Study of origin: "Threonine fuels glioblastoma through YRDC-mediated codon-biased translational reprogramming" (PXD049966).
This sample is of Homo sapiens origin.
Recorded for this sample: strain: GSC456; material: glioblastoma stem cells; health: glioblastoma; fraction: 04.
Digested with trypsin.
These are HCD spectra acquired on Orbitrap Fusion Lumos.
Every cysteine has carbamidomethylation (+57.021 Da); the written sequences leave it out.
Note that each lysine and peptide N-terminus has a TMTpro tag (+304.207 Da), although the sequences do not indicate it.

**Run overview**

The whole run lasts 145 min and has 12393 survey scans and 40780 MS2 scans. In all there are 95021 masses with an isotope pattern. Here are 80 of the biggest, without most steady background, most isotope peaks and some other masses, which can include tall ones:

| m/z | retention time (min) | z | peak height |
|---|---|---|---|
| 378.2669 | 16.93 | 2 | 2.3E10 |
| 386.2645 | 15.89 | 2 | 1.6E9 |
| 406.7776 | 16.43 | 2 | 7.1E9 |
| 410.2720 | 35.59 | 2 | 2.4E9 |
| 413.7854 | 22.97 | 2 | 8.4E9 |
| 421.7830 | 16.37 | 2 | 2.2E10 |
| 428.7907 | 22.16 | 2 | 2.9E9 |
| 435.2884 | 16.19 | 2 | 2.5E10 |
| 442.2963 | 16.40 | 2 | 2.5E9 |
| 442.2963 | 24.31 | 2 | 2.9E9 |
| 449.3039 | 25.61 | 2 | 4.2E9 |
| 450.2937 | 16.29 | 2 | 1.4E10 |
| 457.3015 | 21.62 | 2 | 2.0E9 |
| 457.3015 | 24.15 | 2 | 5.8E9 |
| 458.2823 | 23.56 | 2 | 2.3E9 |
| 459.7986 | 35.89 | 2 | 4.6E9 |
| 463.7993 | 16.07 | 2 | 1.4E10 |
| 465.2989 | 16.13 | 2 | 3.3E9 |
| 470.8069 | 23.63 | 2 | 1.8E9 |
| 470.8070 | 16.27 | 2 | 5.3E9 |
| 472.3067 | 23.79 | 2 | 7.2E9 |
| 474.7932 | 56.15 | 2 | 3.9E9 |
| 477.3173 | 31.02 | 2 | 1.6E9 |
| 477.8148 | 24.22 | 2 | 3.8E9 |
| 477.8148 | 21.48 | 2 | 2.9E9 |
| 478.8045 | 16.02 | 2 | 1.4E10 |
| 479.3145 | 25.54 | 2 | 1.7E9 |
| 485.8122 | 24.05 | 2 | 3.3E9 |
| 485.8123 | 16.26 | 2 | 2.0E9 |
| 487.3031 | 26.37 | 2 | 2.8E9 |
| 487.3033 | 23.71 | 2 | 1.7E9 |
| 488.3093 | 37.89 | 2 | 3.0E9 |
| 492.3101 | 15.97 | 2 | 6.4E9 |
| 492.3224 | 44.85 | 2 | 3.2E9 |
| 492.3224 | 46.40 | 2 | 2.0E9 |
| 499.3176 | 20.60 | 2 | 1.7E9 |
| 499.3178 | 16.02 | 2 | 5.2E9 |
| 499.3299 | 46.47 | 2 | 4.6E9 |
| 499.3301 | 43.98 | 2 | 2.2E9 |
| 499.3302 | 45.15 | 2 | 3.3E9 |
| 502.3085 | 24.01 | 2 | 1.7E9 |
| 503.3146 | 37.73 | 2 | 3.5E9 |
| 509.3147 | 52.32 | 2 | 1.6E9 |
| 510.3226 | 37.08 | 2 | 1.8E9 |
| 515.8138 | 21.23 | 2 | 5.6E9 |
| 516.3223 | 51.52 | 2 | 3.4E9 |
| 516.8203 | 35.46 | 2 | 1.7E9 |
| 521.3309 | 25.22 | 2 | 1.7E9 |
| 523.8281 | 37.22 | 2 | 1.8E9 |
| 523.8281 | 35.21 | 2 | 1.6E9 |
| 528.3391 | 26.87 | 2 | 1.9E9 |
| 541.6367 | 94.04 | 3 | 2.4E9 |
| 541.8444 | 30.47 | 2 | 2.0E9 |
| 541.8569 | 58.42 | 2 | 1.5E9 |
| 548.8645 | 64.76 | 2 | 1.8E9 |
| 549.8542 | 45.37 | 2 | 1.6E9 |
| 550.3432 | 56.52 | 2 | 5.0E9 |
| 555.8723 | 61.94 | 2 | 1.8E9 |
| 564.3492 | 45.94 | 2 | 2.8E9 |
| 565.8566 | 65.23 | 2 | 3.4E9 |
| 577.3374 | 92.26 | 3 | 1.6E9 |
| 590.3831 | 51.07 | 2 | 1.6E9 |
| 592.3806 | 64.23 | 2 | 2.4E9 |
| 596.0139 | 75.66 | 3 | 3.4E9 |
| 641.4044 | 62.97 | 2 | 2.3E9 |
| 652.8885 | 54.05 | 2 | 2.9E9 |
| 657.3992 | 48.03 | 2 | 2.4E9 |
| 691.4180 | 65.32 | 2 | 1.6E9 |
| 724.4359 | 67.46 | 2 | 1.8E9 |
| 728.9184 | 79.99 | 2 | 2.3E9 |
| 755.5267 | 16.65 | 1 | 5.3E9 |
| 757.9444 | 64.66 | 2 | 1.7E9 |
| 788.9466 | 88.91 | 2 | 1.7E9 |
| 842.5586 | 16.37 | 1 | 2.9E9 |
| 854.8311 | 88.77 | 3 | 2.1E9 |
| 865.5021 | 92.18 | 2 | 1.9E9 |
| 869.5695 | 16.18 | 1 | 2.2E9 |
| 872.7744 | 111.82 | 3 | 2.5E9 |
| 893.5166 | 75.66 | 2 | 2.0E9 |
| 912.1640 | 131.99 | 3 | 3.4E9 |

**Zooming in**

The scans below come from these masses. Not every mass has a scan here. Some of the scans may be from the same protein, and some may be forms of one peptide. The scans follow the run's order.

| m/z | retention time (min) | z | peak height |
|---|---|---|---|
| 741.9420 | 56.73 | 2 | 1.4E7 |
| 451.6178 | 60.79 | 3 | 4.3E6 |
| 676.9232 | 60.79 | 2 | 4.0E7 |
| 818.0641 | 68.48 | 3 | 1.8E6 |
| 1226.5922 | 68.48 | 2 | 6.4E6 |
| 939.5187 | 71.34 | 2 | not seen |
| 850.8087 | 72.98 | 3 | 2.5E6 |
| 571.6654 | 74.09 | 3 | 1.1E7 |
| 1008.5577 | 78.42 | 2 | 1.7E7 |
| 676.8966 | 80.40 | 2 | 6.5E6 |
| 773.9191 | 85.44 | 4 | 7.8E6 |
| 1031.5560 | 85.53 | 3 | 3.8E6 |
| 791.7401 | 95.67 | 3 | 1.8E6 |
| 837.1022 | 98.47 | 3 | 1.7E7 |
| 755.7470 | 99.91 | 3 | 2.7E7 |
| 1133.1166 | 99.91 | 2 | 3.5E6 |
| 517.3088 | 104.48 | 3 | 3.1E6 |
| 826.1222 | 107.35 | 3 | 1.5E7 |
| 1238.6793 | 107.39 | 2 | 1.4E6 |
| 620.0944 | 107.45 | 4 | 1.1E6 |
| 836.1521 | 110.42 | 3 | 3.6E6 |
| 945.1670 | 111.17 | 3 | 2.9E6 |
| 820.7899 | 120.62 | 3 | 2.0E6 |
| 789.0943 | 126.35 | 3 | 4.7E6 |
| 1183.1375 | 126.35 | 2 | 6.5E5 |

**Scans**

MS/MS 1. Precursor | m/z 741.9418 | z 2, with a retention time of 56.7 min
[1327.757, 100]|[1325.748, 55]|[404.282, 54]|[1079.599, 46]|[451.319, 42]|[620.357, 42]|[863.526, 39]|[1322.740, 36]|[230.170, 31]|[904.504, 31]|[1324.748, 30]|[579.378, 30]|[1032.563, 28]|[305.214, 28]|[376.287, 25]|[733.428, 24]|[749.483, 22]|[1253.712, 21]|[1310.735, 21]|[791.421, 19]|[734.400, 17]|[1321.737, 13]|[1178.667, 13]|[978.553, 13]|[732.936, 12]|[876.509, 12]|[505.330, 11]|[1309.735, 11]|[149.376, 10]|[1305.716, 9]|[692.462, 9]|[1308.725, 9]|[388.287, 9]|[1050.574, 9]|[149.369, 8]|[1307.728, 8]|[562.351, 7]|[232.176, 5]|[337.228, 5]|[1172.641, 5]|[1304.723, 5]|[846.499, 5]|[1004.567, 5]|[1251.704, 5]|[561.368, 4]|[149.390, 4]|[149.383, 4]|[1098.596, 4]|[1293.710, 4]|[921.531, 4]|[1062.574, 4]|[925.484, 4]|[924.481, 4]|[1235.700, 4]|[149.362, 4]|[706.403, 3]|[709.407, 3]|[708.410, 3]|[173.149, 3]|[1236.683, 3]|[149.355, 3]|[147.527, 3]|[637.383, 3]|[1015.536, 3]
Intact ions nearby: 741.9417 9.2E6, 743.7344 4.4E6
Sequence: VTDNGLQK [confident]
Matched peaks:
intact tag: 305.214
a1: 376.287
b1: 404.282
y1: 451.319
b2: 505.330
y2-H2O: 561.368
y2-NH3: 562.351
y2: 579.378
b3: 620.357
y3: 692.462
a4: 706.403
p-H2O^2+: 732.936
p-NH3^2+: 733.428
b4: 734.400
y4: 749.483
b5: 791.421
y5-NH3: 846.499
y5: 863.526
a6: 876.509
b6: 904.504
y6: 978.553
a7: 1004.567
b7-NH3: 1015.536
b7: 1032.563
y7-NH3: 1062.574
y7: 1079.599

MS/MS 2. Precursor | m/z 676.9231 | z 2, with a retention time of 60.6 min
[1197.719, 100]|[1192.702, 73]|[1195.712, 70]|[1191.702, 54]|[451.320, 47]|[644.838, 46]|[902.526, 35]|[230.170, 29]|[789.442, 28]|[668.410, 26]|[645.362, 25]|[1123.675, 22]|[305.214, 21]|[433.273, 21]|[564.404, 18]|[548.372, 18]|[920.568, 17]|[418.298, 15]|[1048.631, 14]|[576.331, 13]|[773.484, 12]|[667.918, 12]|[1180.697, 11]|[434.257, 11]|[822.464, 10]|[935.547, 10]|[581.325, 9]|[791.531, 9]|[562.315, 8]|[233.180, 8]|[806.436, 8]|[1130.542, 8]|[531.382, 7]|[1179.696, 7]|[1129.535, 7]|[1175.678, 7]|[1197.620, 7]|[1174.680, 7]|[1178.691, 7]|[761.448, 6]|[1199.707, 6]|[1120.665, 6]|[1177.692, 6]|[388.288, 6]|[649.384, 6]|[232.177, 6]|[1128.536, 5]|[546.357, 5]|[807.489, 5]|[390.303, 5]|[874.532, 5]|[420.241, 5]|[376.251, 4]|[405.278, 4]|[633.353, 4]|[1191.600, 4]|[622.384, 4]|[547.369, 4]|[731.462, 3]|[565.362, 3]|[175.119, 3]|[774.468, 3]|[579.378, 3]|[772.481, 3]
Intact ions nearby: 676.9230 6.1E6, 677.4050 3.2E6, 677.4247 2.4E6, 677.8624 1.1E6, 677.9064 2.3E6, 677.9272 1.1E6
Sequence: LIAEGNK [probable]
Matched peaks:
intact tag: 305.214
a1: 390.303
b1: 418.298
y1: 451.320
b2: 531.382
y2: 565.362
y3: 622.384
p-H2O^2+: 667.918
p-NH3^2+: 668.410
b4: 731.462
y5: 822.464
a6: 874.532
b6: 902.526
y6: 935.547

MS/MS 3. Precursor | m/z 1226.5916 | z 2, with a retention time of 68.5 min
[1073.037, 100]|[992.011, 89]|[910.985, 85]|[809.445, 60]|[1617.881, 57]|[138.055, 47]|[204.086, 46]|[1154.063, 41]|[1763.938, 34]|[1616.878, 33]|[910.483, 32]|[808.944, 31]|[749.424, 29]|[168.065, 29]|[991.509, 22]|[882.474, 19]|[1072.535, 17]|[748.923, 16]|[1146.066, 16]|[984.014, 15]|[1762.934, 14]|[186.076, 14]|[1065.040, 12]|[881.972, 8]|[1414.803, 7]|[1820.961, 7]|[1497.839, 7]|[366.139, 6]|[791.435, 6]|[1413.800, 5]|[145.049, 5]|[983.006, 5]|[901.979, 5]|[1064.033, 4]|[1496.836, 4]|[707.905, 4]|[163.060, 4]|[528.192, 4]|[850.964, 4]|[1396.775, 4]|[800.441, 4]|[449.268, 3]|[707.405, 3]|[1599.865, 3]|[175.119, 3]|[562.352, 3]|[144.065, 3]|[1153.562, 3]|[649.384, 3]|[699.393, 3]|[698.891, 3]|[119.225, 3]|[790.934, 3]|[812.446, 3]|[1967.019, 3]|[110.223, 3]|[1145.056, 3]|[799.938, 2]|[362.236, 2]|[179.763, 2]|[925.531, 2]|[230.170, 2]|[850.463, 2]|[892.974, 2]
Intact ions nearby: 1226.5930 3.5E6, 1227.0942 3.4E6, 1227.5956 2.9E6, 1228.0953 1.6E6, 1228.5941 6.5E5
Sequence: GSLSYLN[+1038.3751]VTR [probable]
Matched peaks:
oxonium HexNAc fragment: 138.055
oxonium HexNAc fragment: 144.065
oxonium HexNAc-2H2O: 168.065
y1: 175.119
oxonium HexNAc-H2O: 186.076
oxonium HexNAc: 204.086
b1: 362.236
oxonium HexHexNAc: 366.139
b2: 449.268
oxonium Hex2HexNAc: 528.192
b3: 562.352
b4: 649.384
Y0^2+: 707.405
Y0^2+ isotope: 707.905
Y1^2+: 808.944
Y1^2+ isotope: 809.445
b5: 812.446
Y1+Fuc^2+: 881.972
Y2^2+: 910.483
b6: 925.531
Y3^2+: 991.509
Y4^2+: 1072.535
Y5^2+: 1153.562
Y0: 1413.800
Y0 isotope: 1414.803
Y1: 1616.878
Y1 isotope: 1617.881
Y1+Fuc: 1762.934

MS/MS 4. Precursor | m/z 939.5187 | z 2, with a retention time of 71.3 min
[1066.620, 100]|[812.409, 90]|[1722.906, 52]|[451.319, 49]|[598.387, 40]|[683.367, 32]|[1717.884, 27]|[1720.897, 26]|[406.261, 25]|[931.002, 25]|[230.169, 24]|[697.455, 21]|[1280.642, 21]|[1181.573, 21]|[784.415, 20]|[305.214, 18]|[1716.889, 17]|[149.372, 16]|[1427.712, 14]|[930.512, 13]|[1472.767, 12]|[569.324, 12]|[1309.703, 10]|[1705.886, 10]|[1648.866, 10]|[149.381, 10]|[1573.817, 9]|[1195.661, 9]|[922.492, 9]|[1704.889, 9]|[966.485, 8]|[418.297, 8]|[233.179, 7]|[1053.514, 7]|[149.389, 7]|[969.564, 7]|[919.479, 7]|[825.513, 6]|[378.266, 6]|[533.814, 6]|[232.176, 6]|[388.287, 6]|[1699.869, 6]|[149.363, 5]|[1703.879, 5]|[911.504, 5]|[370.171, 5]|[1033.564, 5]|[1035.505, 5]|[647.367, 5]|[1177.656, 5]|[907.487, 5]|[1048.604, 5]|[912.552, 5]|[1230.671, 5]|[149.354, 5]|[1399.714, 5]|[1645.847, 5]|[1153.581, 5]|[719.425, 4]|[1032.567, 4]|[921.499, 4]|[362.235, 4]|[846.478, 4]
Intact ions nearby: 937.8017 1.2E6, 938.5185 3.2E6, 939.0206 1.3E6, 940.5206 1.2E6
Sequence: TYNEPGSQVFK [confident]
Matched peaks:
intact tag: 305.214
internal PGSQ: 370.171
a1: 378.266
b1: 406.261
y1: 451.319
y7^2+: 533.814
b2: 569.324
y2: 598.387
b3: 683.367
y3: 697.455
a4: 784.415
b4: 812.409
y4: 825.513
y5: 912.552
p-H2O^2+: 930.512
p-NH3^2+: 931.002
b6: 966.485
y6: 969.564
b7-H2O: 1035.505
y7-H2O: 1048.604
b7: 1053.514
y7: 1066.620
a8: 1153.581
y8-H2O: 1177.656
b8: 1181.573
y8: 1195.661
b9: 1280.642
y9: 1309.703
a10: 1399.714
b10: 1427.712
y10: 1472.767

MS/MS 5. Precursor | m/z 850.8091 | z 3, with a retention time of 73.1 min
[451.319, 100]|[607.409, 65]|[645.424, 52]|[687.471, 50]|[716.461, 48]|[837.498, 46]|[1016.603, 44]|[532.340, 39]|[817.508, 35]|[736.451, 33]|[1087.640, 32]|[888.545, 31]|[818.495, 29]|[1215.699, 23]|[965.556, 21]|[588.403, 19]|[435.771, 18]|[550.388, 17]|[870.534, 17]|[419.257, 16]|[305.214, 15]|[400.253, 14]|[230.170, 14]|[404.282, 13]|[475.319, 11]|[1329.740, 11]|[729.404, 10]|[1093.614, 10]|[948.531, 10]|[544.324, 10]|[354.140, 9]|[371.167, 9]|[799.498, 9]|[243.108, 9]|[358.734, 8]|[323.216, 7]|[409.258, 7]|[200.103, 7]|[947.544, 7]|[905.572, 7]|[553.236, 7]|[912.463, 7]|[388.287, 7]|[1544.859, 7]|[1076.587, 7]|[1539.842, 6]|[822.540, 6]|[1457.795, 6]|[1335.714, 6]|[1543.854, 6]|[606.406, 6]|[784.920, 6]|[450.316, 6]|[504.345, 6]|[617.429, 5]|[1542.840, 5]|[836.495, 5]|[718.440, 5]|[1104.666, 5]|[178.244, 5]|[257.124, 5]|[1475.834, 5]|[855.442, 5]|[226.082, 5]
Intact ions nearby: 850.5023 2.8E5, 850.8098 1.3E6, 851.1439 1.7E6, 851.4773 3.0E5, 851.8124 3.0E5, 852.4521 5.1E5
Sequence: NLIATAQAQNQQQTEGVK [confident]
Matched peaks:
internal AQ: 200.103
internal QN: 243.108
internal QQ: 257.124
intact tag: 305.214
internal QNQ: 371.167
b1: 419.257
y1: 451.319
a2: 504.345
b2: 532.340
y2: 550.388
y3: 607.409
a3: 617.429
b3: 645.424
b4: 716.461
y4-H2O: 718.440
y4: 736.451
b5-H2O: 799.498
b5: 817.508
y5: 837.498
b6-H2O: 870.534
b6: 888.545
y6-H2O: 947.544
y6-NH3: 948.531
y6: 965.556
b7: 1016.603
y7-NH3: 1076.587
b8: 1087.640
y7: 1093.614
b9: 1215.699
b10: 1329.740
y9: 1335.714
b11: 1457.795

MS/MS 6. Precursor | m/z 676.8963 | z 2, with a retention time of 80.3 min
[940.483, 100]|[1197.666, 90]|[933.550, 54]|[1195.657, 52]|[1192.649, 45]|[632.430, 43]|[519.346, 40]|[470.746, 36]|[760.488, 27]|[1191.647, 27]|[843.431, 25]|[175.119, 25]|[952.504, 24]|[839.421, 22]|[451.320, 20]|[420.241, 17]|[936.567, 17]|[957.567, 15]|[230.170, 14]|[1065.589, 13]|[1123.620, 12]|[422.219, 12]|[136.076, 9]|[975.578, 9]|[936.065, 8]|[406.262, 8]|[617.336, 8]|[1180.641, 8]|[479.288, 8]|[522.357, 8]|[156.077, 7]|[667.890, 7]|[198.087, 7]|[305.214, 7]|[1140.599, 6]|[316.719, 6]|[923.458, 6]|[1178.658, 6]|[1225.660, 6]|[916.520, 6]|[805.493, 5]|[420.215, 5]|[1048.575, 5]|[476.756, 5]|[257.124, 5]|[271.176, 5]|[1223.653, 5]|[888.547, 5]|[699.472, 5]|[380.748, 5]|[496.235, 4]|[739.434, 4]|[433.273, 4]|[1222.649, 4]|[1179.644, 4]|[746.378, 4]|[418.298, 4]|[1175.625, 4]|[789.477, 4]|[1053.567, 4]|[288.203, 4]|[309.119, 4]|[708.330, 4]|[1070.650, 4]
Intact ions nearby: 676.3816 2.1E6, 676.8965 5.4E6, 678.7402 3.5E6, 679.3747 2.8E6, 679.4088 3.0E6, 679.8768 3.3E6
Sequence: DQGAYLILR [confident]
Matched peaks:
imm Y: 136.076
y1: 175.119
internal QGA: 257.124
y2-NH3: 271.176
y2: 288.203
intact tag: 305.214
b1: 420.241
p-H2O^2+: 667.890
y7: 805.493
b5: 839.421
y8-NH3: 916.520
y8: 933.550
b6: 952.504
b7: 1065.589

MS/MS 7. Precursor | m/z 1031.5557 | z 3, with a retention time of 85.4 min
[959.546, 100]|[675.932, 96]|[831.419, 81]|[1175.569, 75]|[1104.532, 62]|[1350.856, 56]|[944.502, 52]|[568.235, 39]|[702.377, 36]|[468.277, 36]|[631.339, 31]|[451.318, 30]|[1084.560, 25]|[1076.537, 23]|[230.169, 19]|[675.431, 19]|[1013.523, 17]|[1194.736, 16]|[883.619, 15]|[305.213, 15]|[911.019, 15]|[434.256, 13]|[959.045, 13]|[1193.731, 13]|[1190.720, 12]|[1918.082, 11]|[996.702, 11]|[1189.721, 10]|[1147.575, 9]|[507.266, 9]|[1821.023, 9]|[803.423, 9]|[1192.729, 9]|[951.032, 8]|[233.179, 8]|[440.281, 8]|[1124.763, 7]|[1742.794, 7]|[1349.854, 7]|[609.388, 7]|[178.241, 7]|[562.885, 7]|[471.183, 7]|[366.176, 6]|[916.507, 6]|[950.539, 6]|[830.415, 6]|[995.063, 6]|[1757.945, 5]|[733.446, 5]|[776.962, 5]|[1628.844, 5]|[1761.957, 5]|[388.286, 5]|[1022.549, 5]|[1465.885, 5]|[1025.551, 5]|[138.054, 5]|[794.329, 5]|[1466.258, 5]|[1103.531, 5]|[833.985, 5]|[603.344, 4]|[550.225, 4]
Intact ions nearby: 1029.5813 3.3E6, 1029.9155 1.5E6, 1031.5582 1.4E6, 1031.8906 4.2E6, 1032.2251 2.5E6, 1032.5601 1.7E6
Sequence: YYAELCAPPGNSDPEQLKK [confident]
Matched peaks:
intact tag: 305.213
internal PPGN: 366.176
a1: 440.281
y1: 451.318
b1: 468.277
internal PGNSD: 471.183
y4^2+: 562.885
internal PPGNSD: 568.235
a2: 603.344
b2: 631.339
y6^2+: 675.932
b3: 702.377
y7^2+: 733.446
y8^2+: 776.962
a4: 803.423
b4: 831.419
y9^2+: 833.985
y2: 883.619
y11^2+: 911.019
a5: 916.507
b5: 944.502
y12-H2O^2+: 950.539
y12-NH3^2+: 951.032
y12^2+: 959.546
y13^2+: 995.063
y3: 996.702
p-H2O^3+: 1025.551
a6: 1076.537
b6: 1104.532
y4: 1124.763
a7: 1147.575
b7: 1175.569
y6: 1350.856
y7: 1465.885
b13: 1742.794
y11: 1821.023
y12: 1918.082

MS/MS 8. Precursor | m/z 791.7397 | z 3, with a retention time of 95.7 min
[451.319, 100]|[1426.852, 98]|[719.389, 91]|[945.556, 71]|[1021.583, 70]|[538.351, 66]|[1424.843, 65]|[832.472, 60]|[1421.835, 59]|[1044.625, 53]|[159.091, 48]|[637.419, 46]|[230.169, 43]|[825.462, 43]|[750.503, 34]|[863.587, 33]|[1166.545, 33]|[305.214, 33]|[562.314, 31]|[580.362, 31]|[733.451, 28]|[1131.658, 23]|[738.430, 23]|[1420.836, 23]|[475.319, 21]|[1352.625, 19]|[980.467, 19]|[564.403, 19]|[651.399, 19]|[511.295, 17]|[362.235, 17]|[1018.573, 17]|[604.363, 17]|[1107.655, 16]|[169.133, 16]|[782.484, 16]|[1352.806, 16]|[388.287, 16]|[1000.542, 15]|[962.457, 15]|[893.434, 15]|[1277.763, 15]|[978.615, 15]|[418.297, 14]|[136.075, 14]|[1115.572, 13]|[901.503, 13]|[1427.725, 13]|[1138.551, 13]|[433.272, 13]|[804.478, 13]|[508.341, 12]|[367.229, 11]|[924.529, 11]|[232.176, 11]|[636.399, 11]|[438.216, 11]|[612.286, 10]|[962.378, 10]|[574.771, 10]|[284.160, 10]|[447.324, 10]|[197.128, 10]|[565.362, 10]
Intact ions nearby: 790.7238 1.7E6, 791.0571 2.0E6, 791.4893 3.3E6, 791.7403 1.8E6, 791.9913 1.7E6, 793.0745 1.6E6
Sequence: QEPSM[+15.9949]SWWPVSSAEK [confident]
Matched peaks:
imm W: 159.091
internal PVS: 284.160
intact tag: 305.214
b1: 433.272
y1: 451.319
y7^2+: 511.295
b2: 562.314
y2: 580.362
y3: 651.399
y4: 738.430
y5: 825.462
b5: 893.434
y6: 924.529
b6-H2O: 962.457
b6: 980.467
y7: 1021.583
a7: 1138.551
b7: 1166.545
b8: 1352.625
Probably co-isolated: GIEDIIVSK (2+), giving b2 475.319, y2 538.351, b3 604.363, y3 637.419, b4 719.389, y4 750.503, b5 832.472, y5 863.587, b6 945.556, y6 978.615, b7 1044.625, y7 1107.655, b8 1131.658

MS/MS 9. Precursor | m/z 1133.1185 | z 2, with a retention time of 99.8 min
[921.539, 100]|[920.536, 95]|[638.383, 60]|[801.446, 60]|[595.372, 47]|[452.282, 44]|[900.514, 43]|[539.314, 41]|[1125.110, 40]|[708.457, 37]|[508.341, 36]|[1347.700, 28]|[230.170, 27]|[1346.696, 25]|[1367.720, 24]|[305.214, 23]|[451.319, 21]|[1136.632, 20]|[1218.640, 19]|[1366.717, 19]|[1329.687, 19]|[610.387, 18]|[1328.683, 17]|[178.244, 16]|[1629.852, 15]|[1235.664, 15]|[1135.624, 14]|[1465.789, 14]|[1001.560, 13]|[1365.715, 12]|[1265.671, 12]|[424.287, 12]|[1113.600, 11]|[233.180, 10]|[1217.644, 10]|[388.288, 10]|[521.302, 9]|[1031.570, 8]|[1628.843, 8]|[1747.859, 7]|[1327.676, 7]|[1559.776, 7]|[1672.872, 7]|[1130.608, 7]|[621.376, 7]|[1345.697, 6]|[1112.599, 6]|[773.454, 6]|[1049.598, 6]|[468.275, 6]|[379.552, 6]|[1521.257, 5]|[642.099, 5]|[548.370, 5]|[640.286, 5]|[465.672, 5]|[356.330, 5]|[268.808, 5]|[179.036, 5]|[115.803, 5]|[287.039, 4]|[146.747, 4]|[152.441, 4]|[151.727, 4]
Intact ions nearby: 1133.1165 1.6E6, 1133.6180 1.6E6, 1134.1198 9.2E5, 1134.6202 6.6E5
Sequence: FSVYVTESQPDLSGK [confident]
Matched peaks:
intact tag: 305.214
a1: 424.287
y1: 451.319
b1: 452.282
y2: 508.341
b2-H2O: 521.302
b2: 539.314
y3: 595.372
a3: 610.387
b3: 638.383
y4: 708.457
a4: 773.454
b4: 801.446
b5: 900.514
y6: 920.536
y6 isotope: 921.539
b6: 1001.560
y7-NH3: 1031.570
b7-H2O: 1112.599
b7: 1130.608
y8: 1135.624
y8 isotope: 1136.632
b8: 1217.644
b9-H2O: 1327.676
b9: 1345.697
y10-H2O: 1347.700
y10: 1365.715
y10 isotope: 1366.717
y10 2nd isotope: 1367.720

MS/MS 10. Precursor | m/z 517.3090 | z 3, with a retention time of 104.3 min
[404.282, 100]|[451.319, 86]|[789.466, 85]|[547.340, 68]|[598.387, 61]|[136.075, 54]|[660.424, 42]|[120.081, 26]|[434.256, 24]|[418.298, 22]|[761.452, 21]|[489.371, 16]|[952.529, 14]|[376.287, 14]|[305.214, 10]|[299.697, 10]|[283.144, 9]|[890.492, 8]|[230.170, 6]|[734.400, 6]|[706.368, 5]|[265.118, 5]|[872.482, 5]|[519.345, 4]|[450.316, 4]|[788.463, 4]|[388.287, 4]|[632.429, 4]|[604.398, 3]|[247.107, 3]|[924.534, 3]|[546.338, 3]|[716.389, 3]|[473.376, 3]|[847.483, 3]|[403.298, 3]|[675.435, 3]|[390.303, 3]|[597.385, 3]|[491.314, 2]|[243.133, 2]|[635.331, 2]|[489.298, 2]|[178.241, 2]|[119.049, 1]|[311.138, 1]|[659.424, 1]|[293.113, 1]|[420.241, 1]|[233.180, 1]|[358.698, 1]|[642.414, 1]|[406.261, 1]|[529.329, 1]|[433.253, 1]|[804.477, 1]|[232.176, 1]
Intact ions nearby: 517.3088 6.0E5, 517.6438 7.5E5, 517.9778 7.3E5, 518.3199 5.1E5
Sequence: ELIEYFK [confident]
Matched peaks:
imm F: 120.081
imm Y: 136.075
internal IE: 243.133
internal EY-CO: 265.118
internal YF-CO: 283.144
internal EY: 293.113
y2^2+: 299.697
intact tag: 305.214
internal YF: 311.138
a1: 406.261
b1: 434.256
y1: 451.319
a2: 519.345
b2-H2O: 529.329
b2: 547.340
y2: 598.387
a3: 632.429
b3-H2O: 642.414
b3: 660.424
y3: 761.452
b4: 789.466
y4-H2O: 872.482
y4: 890.492
a5: 924.534
b5: 952.529

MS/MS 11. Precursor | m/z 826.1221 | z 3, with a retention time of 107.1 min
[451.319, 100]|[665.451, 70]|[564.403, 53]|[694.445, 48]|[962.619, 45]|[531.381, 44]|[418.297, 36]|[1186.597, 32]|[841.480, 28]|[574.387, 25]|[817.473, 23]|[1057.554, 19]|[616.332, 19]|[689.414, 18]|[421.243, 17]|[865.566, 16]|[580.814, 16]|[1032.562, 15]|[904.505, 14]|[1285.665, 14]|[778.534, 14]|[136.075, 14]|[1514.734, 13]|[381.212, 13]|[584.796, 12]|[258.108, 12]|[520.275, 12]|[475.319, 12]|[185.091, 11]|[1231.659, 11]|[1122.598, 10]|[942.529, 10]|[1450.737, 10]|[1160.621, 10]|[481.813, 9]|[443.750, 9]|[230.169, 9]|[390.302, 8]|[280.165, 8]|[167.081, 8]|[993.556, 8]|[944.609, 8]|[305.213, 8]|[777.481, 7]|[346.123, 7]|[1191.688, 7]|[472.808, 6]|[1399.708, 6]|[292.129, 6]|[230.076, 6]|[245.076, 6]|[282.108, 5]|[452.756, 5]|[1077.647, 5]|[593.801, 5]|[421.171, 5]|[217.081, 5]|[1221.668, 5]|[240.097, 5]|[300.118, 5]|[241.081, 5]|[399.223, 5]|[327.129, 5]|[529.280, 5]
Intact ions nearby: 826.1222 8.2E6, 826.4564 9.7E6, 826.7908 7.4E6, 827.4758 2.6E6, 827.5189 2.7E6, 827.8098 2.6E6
Sequence: ILYM[+15.9949]TDEVNDPSLTIK [confident]
Matched peaks:
imm Y: 136.075
internal PS-H2O: 167.081
internal PS: 185.091
internal TD: 217.081
internal ND: 230.076
internal DE: 245.076
internal DPS-H2O: 282.108
internal DPS: 300.118
intact tag: 305.213
internal NDP: 327.129
internal TDE: 346.123
a1: 390.302
internal PSLT: 399.223
b1: 418.297
y1: 451.319
y6-H2O^2+: 472.808
y6^2+: 481.813
b2: 531.381
y2: 564.403
y3: 665.451
b3: 694.445
b4-CH4SO: 777.481
y4: 778.534
b4: 841.480
y5: 865.566
b5: 942.529
y6-H2O: 944.609
y6: 962.619
b6-CH4SO: 993.556
b6: 1057.554
y7: 1077.647
b7-CH4SO: 1122.598
b7: 1186.597
y8: 1191.688
b8-CH4SO: 1221.668
b8: 1285.665
b9: 1399.708
b10-CH4SO: 1450.737
b10: 1514.734

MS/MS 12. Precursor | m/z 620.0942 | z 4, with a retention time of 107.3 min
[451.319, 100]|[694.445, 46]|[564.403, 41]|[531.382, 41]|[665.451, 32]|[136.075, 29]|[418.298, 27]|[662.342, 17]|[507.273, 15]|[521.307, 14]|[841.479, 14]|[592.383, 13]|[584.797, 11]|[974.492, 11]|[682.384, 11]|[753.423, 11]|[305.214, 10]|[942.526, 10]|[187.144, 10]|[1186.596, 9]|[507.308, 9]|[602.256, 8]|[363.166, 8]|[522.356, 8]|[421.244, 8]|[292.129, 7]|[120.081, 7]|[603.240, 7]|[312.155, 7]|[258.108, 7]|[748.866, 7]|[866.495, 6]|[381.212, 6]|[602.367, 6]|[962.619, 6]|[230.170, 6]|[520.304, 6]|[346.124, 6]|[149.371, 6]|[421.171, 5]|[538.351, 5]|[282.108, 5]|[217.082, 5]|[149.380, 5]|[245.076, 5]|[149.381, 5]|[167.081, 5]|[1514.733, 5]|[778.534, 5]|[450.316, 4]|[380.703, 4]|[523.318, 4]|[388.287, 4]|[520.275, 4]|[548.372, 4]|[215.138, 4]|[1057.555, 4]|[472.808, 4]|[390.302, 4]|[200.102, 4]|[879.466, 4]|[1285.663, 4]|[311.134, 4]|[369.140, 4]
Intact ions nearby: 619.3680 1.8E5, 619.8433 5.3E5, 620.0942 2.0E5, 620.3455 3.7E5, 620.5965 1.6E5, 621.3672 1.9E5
Sequence: ILYM[+15.9949]TDEVNDPSLTIK selected as M+1 [confident]
Matched peaks:
imm Y: 136.075
internal LT-CO: 187.144
internal LT: 215.138
internal TD: 217.082
internal DE: 245.076
intact tag: 305.214
internal TDE: 346.124
a1: 390.302
b1: 418.298
y1: 451.319
y6-H2O^2+: 472.808
b2: 531.382
y2: 564.403
y3: 665.451
b3: 694.445
y4: 778.534
b4: 841.479
b5: 942.526
y6: 962.619
b6: 1057.555
b7: 1186.596
b8: 1285.663
b10: 1514.733

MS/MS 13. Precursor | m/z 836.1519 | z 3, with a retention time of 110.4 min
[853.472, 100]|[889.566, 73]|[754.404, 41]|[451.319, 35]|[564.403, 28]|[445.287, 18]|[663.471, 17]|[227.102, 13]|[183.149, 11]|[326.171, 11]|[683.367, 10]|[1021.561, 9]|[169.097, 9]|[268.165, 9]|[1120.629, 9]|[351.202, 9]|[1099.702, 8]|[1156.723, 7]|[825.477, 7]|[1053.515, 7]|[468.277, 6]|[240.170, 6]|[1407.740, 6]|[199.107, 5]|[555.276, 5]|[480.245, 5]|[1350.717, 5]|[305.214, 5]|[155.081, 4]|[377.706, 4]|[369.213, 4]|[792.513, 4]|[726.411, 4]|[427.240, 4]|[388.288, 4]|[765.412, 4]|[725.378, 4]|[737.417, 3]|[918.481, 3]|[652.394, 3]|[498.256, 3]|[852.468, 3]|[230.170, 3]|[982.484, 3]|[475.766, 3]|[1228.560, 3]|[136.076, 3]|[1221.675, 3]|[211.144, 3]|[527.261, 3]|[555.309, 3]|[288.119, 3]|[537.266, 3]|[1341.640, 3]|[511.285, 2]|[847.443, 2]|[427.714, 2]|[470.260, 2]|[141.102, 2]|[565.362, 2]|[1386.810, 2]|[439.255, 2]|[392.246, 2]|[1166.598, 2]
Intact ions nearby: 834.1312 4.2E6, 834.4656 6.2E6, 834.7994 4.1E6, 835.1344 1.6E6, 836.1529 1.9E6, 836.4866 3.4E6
Sequence: YSQAVPAVTEGPIPEVLK [confident]
Matched peaks:
imm Y: 136.076
internal PA-CO: 141.102
internal GP: 155.081
internal PA: 169.097
internal PI-CO: 183.149
internal PE-CO: 199.107
internal PI: 211.144
internal PE: 227.102
internal AVP: 268.165
internal TEG: 288.119
intact tag: 305.214
internal PEV: 326.171
internal PAVT: 369.213
internal IPEV: 439.255
y5^2+: 445.287
y1: 451.319
b1: 468.277
internal PAVTE: 498.256
internal PAVTEG: 555.276
b2: 555.309
y2: 564.403
y3: 663.471
b3: 683.367
a4: 726.411
b4: 754.404
y4: 792.513
a5: 825.477
b5: 853.472
y5: 889.566
b7: 1021.561
y7: 1099.702
b8: 1120.629
y8: 1156.723
b9: 1221.675
b10: 1350.717
y10: 1386.810
b11: 1407.740

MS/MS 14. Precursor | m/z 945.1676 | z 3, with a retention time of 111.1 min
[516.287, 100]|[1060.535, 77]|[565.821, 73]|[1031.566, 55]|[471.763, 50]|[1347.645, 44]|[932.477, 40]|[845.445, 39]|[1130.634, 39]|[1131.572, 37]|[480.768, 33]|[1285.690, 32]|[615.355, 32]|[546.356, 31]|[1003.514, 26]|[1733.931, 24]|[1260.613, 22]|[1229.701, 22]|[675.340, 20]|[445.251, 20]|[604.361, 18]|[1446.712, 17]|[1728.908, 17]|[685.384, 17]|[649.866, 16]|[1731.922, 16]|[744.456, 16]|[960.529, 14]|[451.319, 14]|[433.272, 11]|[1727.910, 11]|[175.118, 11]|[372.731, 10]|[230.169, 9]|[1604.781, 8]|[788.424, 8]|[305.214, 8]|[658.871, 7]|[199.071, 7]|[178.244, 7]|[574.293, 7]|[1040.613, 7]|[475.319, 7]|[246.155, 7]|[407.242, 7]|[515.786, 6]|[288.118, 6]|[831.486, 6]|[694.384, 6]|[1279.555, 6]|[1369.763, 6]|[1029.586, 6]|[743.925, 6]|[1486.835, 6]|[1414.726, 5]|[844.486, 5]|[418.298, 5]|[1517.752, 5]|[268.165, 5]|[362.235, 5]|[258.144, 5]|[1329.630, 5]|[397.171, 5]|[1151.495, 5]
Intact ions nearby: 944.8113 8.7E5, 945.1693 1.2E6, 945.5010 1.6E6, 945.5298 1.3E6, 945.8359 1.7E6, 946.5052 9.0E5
Sequence: QLPTSEAVVSAVSEAGASGITEAQAR [confident]
Matched peaks:
y1: 175.118
y2: 246.155
internal VSA: 258.144
internal SEA: 288.118
intact tag: 305.214
b1: 433.272
y4: 445.251
b2: 546.356
y5: 574.293
y6: 675.340
b4: 744.456
y7: 788.424
b5: 831.486
y8: 845.445
y9: 932.477
b6: 960.529
y10: 1003.514
b7: 1031.566
y11: 1060.535
b8: 1130.634
y12: 1131.572
b9: 1229.701
y13: 1260.613
y14-H2O: 1329.630
y14: 1347.645
b11-H2O: 1369.763
y15: 1446.712
b12: 1486.835
y16: 1517.752
y17: 1604.781

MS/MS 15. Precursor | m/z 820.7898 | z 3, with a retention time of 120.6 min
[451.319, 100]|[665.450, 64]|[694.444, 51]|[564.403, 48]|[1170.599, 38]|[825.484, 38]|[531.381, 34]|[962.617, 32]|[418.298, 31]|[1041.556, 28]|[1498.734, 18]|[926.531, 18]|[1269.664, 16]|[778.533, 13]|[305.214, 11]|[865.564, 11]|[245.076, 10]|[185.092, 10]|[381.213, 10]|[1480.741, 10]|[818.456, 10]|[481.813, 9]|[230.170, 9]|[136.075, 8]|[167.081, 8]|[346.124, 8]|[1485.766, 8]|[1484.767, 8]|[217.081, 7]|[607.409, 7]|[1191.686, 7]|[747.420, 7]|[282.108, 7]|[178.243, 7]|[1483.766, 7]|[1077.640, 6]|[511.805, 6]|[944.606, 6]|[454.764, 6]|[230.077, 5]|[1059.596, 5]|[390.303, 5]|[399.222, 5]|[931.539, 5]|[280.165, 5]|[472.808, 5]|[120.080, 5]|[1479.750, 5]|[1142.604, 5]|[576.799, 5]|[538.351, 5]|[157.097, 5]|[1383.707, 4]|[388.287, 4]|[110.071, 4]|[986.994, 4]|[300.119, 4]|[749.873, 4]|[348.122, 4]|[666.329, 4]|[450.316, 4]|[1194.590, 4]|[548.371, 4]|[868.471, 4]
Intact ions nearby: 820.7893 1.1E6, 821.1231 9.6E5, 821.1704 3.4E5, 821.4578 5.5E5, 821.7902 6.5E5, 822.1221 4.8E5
Compared with scan 11, the neutral mass is about 16.00 Da lighter. Shared peaks include that scan's y2, y3, y4, y5, y6, y6^2+, y7 and y8. Shifted by that mass: scan 11's b4 to 825.484, b5 to 926.531, b6 to 1041.556, b7 to 1170.599, b8 to 1269.664.
Sequence: ILYMTDEVNDPSLTIK [confident]
Matched peaks:
imm Y: 136.075
internal PS-CO: 157.097
internal PS-H2O: 167.081
internal PS: 185.092
internal TD: 217.081
internal ND: 230.077
internal DE: 245.076
internal DPS-H2O: 282.108
internal DPS: 300.119
intact tag: 305.214
internal TDE: 346.124
internal MTD: 348.122
a1: 390.303
internal PSLT: 399.222
b1: 418.298
y1: 451.319
y6-H2O^2+: 472.808
y6^2+: 481.813
b2: 531.381
y2: 564.403
y3: 665.450
b3: 694.444
y4: 778.533
b4: 825.484
y5: 865.564
b5: 926.531
y6-H2O: 944.606
y6: 962.617
b6: 1041.556
y7: 1077.640
a7: 1142.604
b7: 1170.599
y8: 1191.686
b8: 1269.664
b9: 1383.707
b10: 1498.734

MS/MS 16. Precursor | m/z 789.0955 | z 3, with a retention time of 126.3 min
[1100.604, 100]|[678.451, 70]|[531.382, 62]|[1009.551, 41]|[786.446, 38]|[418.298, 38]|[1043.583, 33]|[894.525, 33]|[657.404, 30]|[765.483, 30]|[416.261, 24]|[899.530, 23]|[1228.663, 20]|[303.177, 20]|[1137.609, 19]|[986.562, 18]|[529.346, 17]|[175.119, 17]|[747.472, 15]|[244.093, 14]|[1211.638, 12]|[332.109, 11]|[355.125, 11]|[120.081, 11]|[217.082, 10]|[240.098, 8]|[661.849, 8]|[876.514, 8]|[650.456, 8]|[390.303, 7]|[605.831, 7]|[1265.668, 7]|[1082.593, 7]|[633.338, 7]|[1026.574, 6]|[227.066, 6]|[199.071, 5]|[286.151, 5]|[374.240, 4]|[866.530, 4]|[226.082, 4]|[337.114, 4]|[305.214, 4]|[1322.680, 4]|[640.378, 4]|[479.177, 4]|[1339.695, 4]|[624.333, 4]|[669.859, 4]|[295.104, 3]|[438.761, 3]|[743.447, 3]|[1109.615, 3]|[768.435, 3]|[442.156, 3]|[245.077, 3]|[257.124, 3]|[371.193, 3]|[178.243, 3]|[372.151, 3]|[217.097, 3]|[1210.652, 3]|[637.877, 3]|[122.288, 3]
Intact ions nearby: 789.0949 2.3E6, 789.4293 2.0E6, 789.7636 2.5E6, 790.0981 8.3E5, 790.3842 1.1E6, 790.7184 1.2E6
Sequence: LLFSEDQQGGSLEQLLQR [confident]
Matched peaks:
imm F: 120.081
y1: 175.119
internal SE-H2O: 199.071
internal SE: 217.082
internal ED-H2O: 227.066
internal DQ: 244.093
internal ED: 245.077
internal QQ: 257.124
y2-NH3: 286.151
y2: 303.177
intact tag: 305.214
internal SED: 332.109
internal LEQ: 371.193
internal DQQ: 372.151
a1: 390.303
y3: 416.261
b1: 418.298
internal FSED: 479.177
y4: 529.346
b2: 531.382
y11-H2O^2+: 605.831
y5-NH3: 640.378
a3: 650.456
y5: 657.404
y12-H2O^2+: 669.859
b3: 678.451
b4-H2O: 747.472
b4: 765.483
y6-H2O: 768.435
y6: 786.446
a5: 866.530
b5-H2O: 876.514
b5: 894.525
y7: 899.530
y8: 986.562
b6: 1009.551
y9: 1043.583
y10-H2O: 1082.593
y10: 1100.604
a7: 1109.615
b7: 1137.609
y11-H2O: 1210.652
y11-NH3: 1211.638
y11: 1228.663
b8: 1265.668
b9: 1322.680
y12-NH3: 1339.695

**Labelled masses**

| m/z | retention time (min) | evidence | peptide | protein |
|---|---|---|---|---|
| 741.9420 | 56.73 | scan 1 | VTDNGLQK | HK2 |
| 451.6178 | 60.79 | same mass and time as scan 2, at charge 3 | LIAEGNK | PGM2 |
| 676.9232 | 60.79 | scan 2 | LIAEGNK | PGM2 |
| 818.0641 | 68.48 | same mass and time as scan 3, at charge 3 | GSLSYLN[+1038.3751]VTR | CTSD |
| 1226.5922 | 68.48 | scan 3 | GSLSYLN[+1038.3751]VTR | CTSD |
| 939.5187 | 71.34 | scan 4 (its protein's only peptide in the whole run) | TYNEPGSQVFK | PBRM1 (rests on one peptide) |
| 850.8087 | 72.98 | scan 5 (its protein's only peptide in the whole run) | NLIATAQAQNQQQTEGVK | SUPT7L (rests on one peptide) |
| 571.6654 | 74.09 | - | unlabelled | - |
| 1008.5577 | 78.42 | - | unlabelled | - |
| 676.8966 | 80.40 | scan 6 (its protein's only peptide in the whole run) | DQGAYLILR | HGH1 (rests on one peptide) |
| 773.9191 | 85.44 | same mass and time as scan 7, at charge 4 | YYAELCAPPGNSDPEQLKK | PGM2 |
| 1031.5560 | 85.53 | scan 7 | YYAELCAPPGNSDPEQLKK | PGM2 |
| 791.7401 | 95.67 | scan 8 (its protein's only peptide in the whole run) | QEPSM[+15.9949]SWWPVSSAEK | ITGA7 (rests on one peptide) |
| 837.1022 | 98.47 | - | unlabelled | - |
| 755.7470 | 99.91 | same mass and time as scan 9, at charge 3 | FSVYVTESQPDLSGK | EIF2B1 |
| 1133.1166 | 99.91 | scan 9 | FSVYVTESQPDLSGK | EIF2B1 |
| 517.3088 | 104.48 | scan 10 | ELIEYFK | EIF2B1 |
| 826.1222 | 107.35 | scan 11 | ILYM[+15.9949]TDEVNDPSLTIK | MT-CO2 |
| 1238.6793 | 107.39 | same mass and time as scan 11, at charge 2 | ILYM[+15.9949]TDEVNDPSLTIK | MT-CO2 |
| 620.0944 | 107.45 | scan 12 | ILYM[+15.9949]TDEVNDPSLTIK selected as M+1 | MT-CO2 |
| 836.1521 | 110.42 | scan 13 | YSQAVPAVTEGPIPEVLK | CTSD |
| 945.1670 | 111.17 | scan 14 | QLPTSEAVVSAVSEAGASGITEAQAR | SUN1 |
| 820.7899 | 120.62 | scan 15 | ILYMTDEVNDPSLTIK | MT-CO2 |
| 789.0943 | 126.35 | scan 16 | LLFSEDQQGGSLEQLLQR | SUN1 |
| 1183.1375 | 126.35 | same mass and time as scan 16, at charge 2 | LLFSEDQQGGSLEQLLQR | SUN1 |

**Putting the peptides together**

- Scans 2 and 7: 2 peptides of Phosphopentomutase (PGM2, Q96G03). These scans cover residues 38-44 and 568-586 of its 612 residues.
- Scans 3 and 13: 2 peptides of Cathepsin D (CTSD, P07339). These scans cover residues 55-72 and 257-266 of its 412 residues.
- Scans 9 and 10: 2 peptides of Translation initiation factor eIF2B subunit alpha (EIF2B1, Q14232). These scans cover residues 5-11 and 148-162 of its 305 residues.
- Scans 14 and 16: 2 peptides of SUN domain-containing protein 1 (SUN1, O94901). These scans cover residues 519-536 and 571-596 of its 785 residues.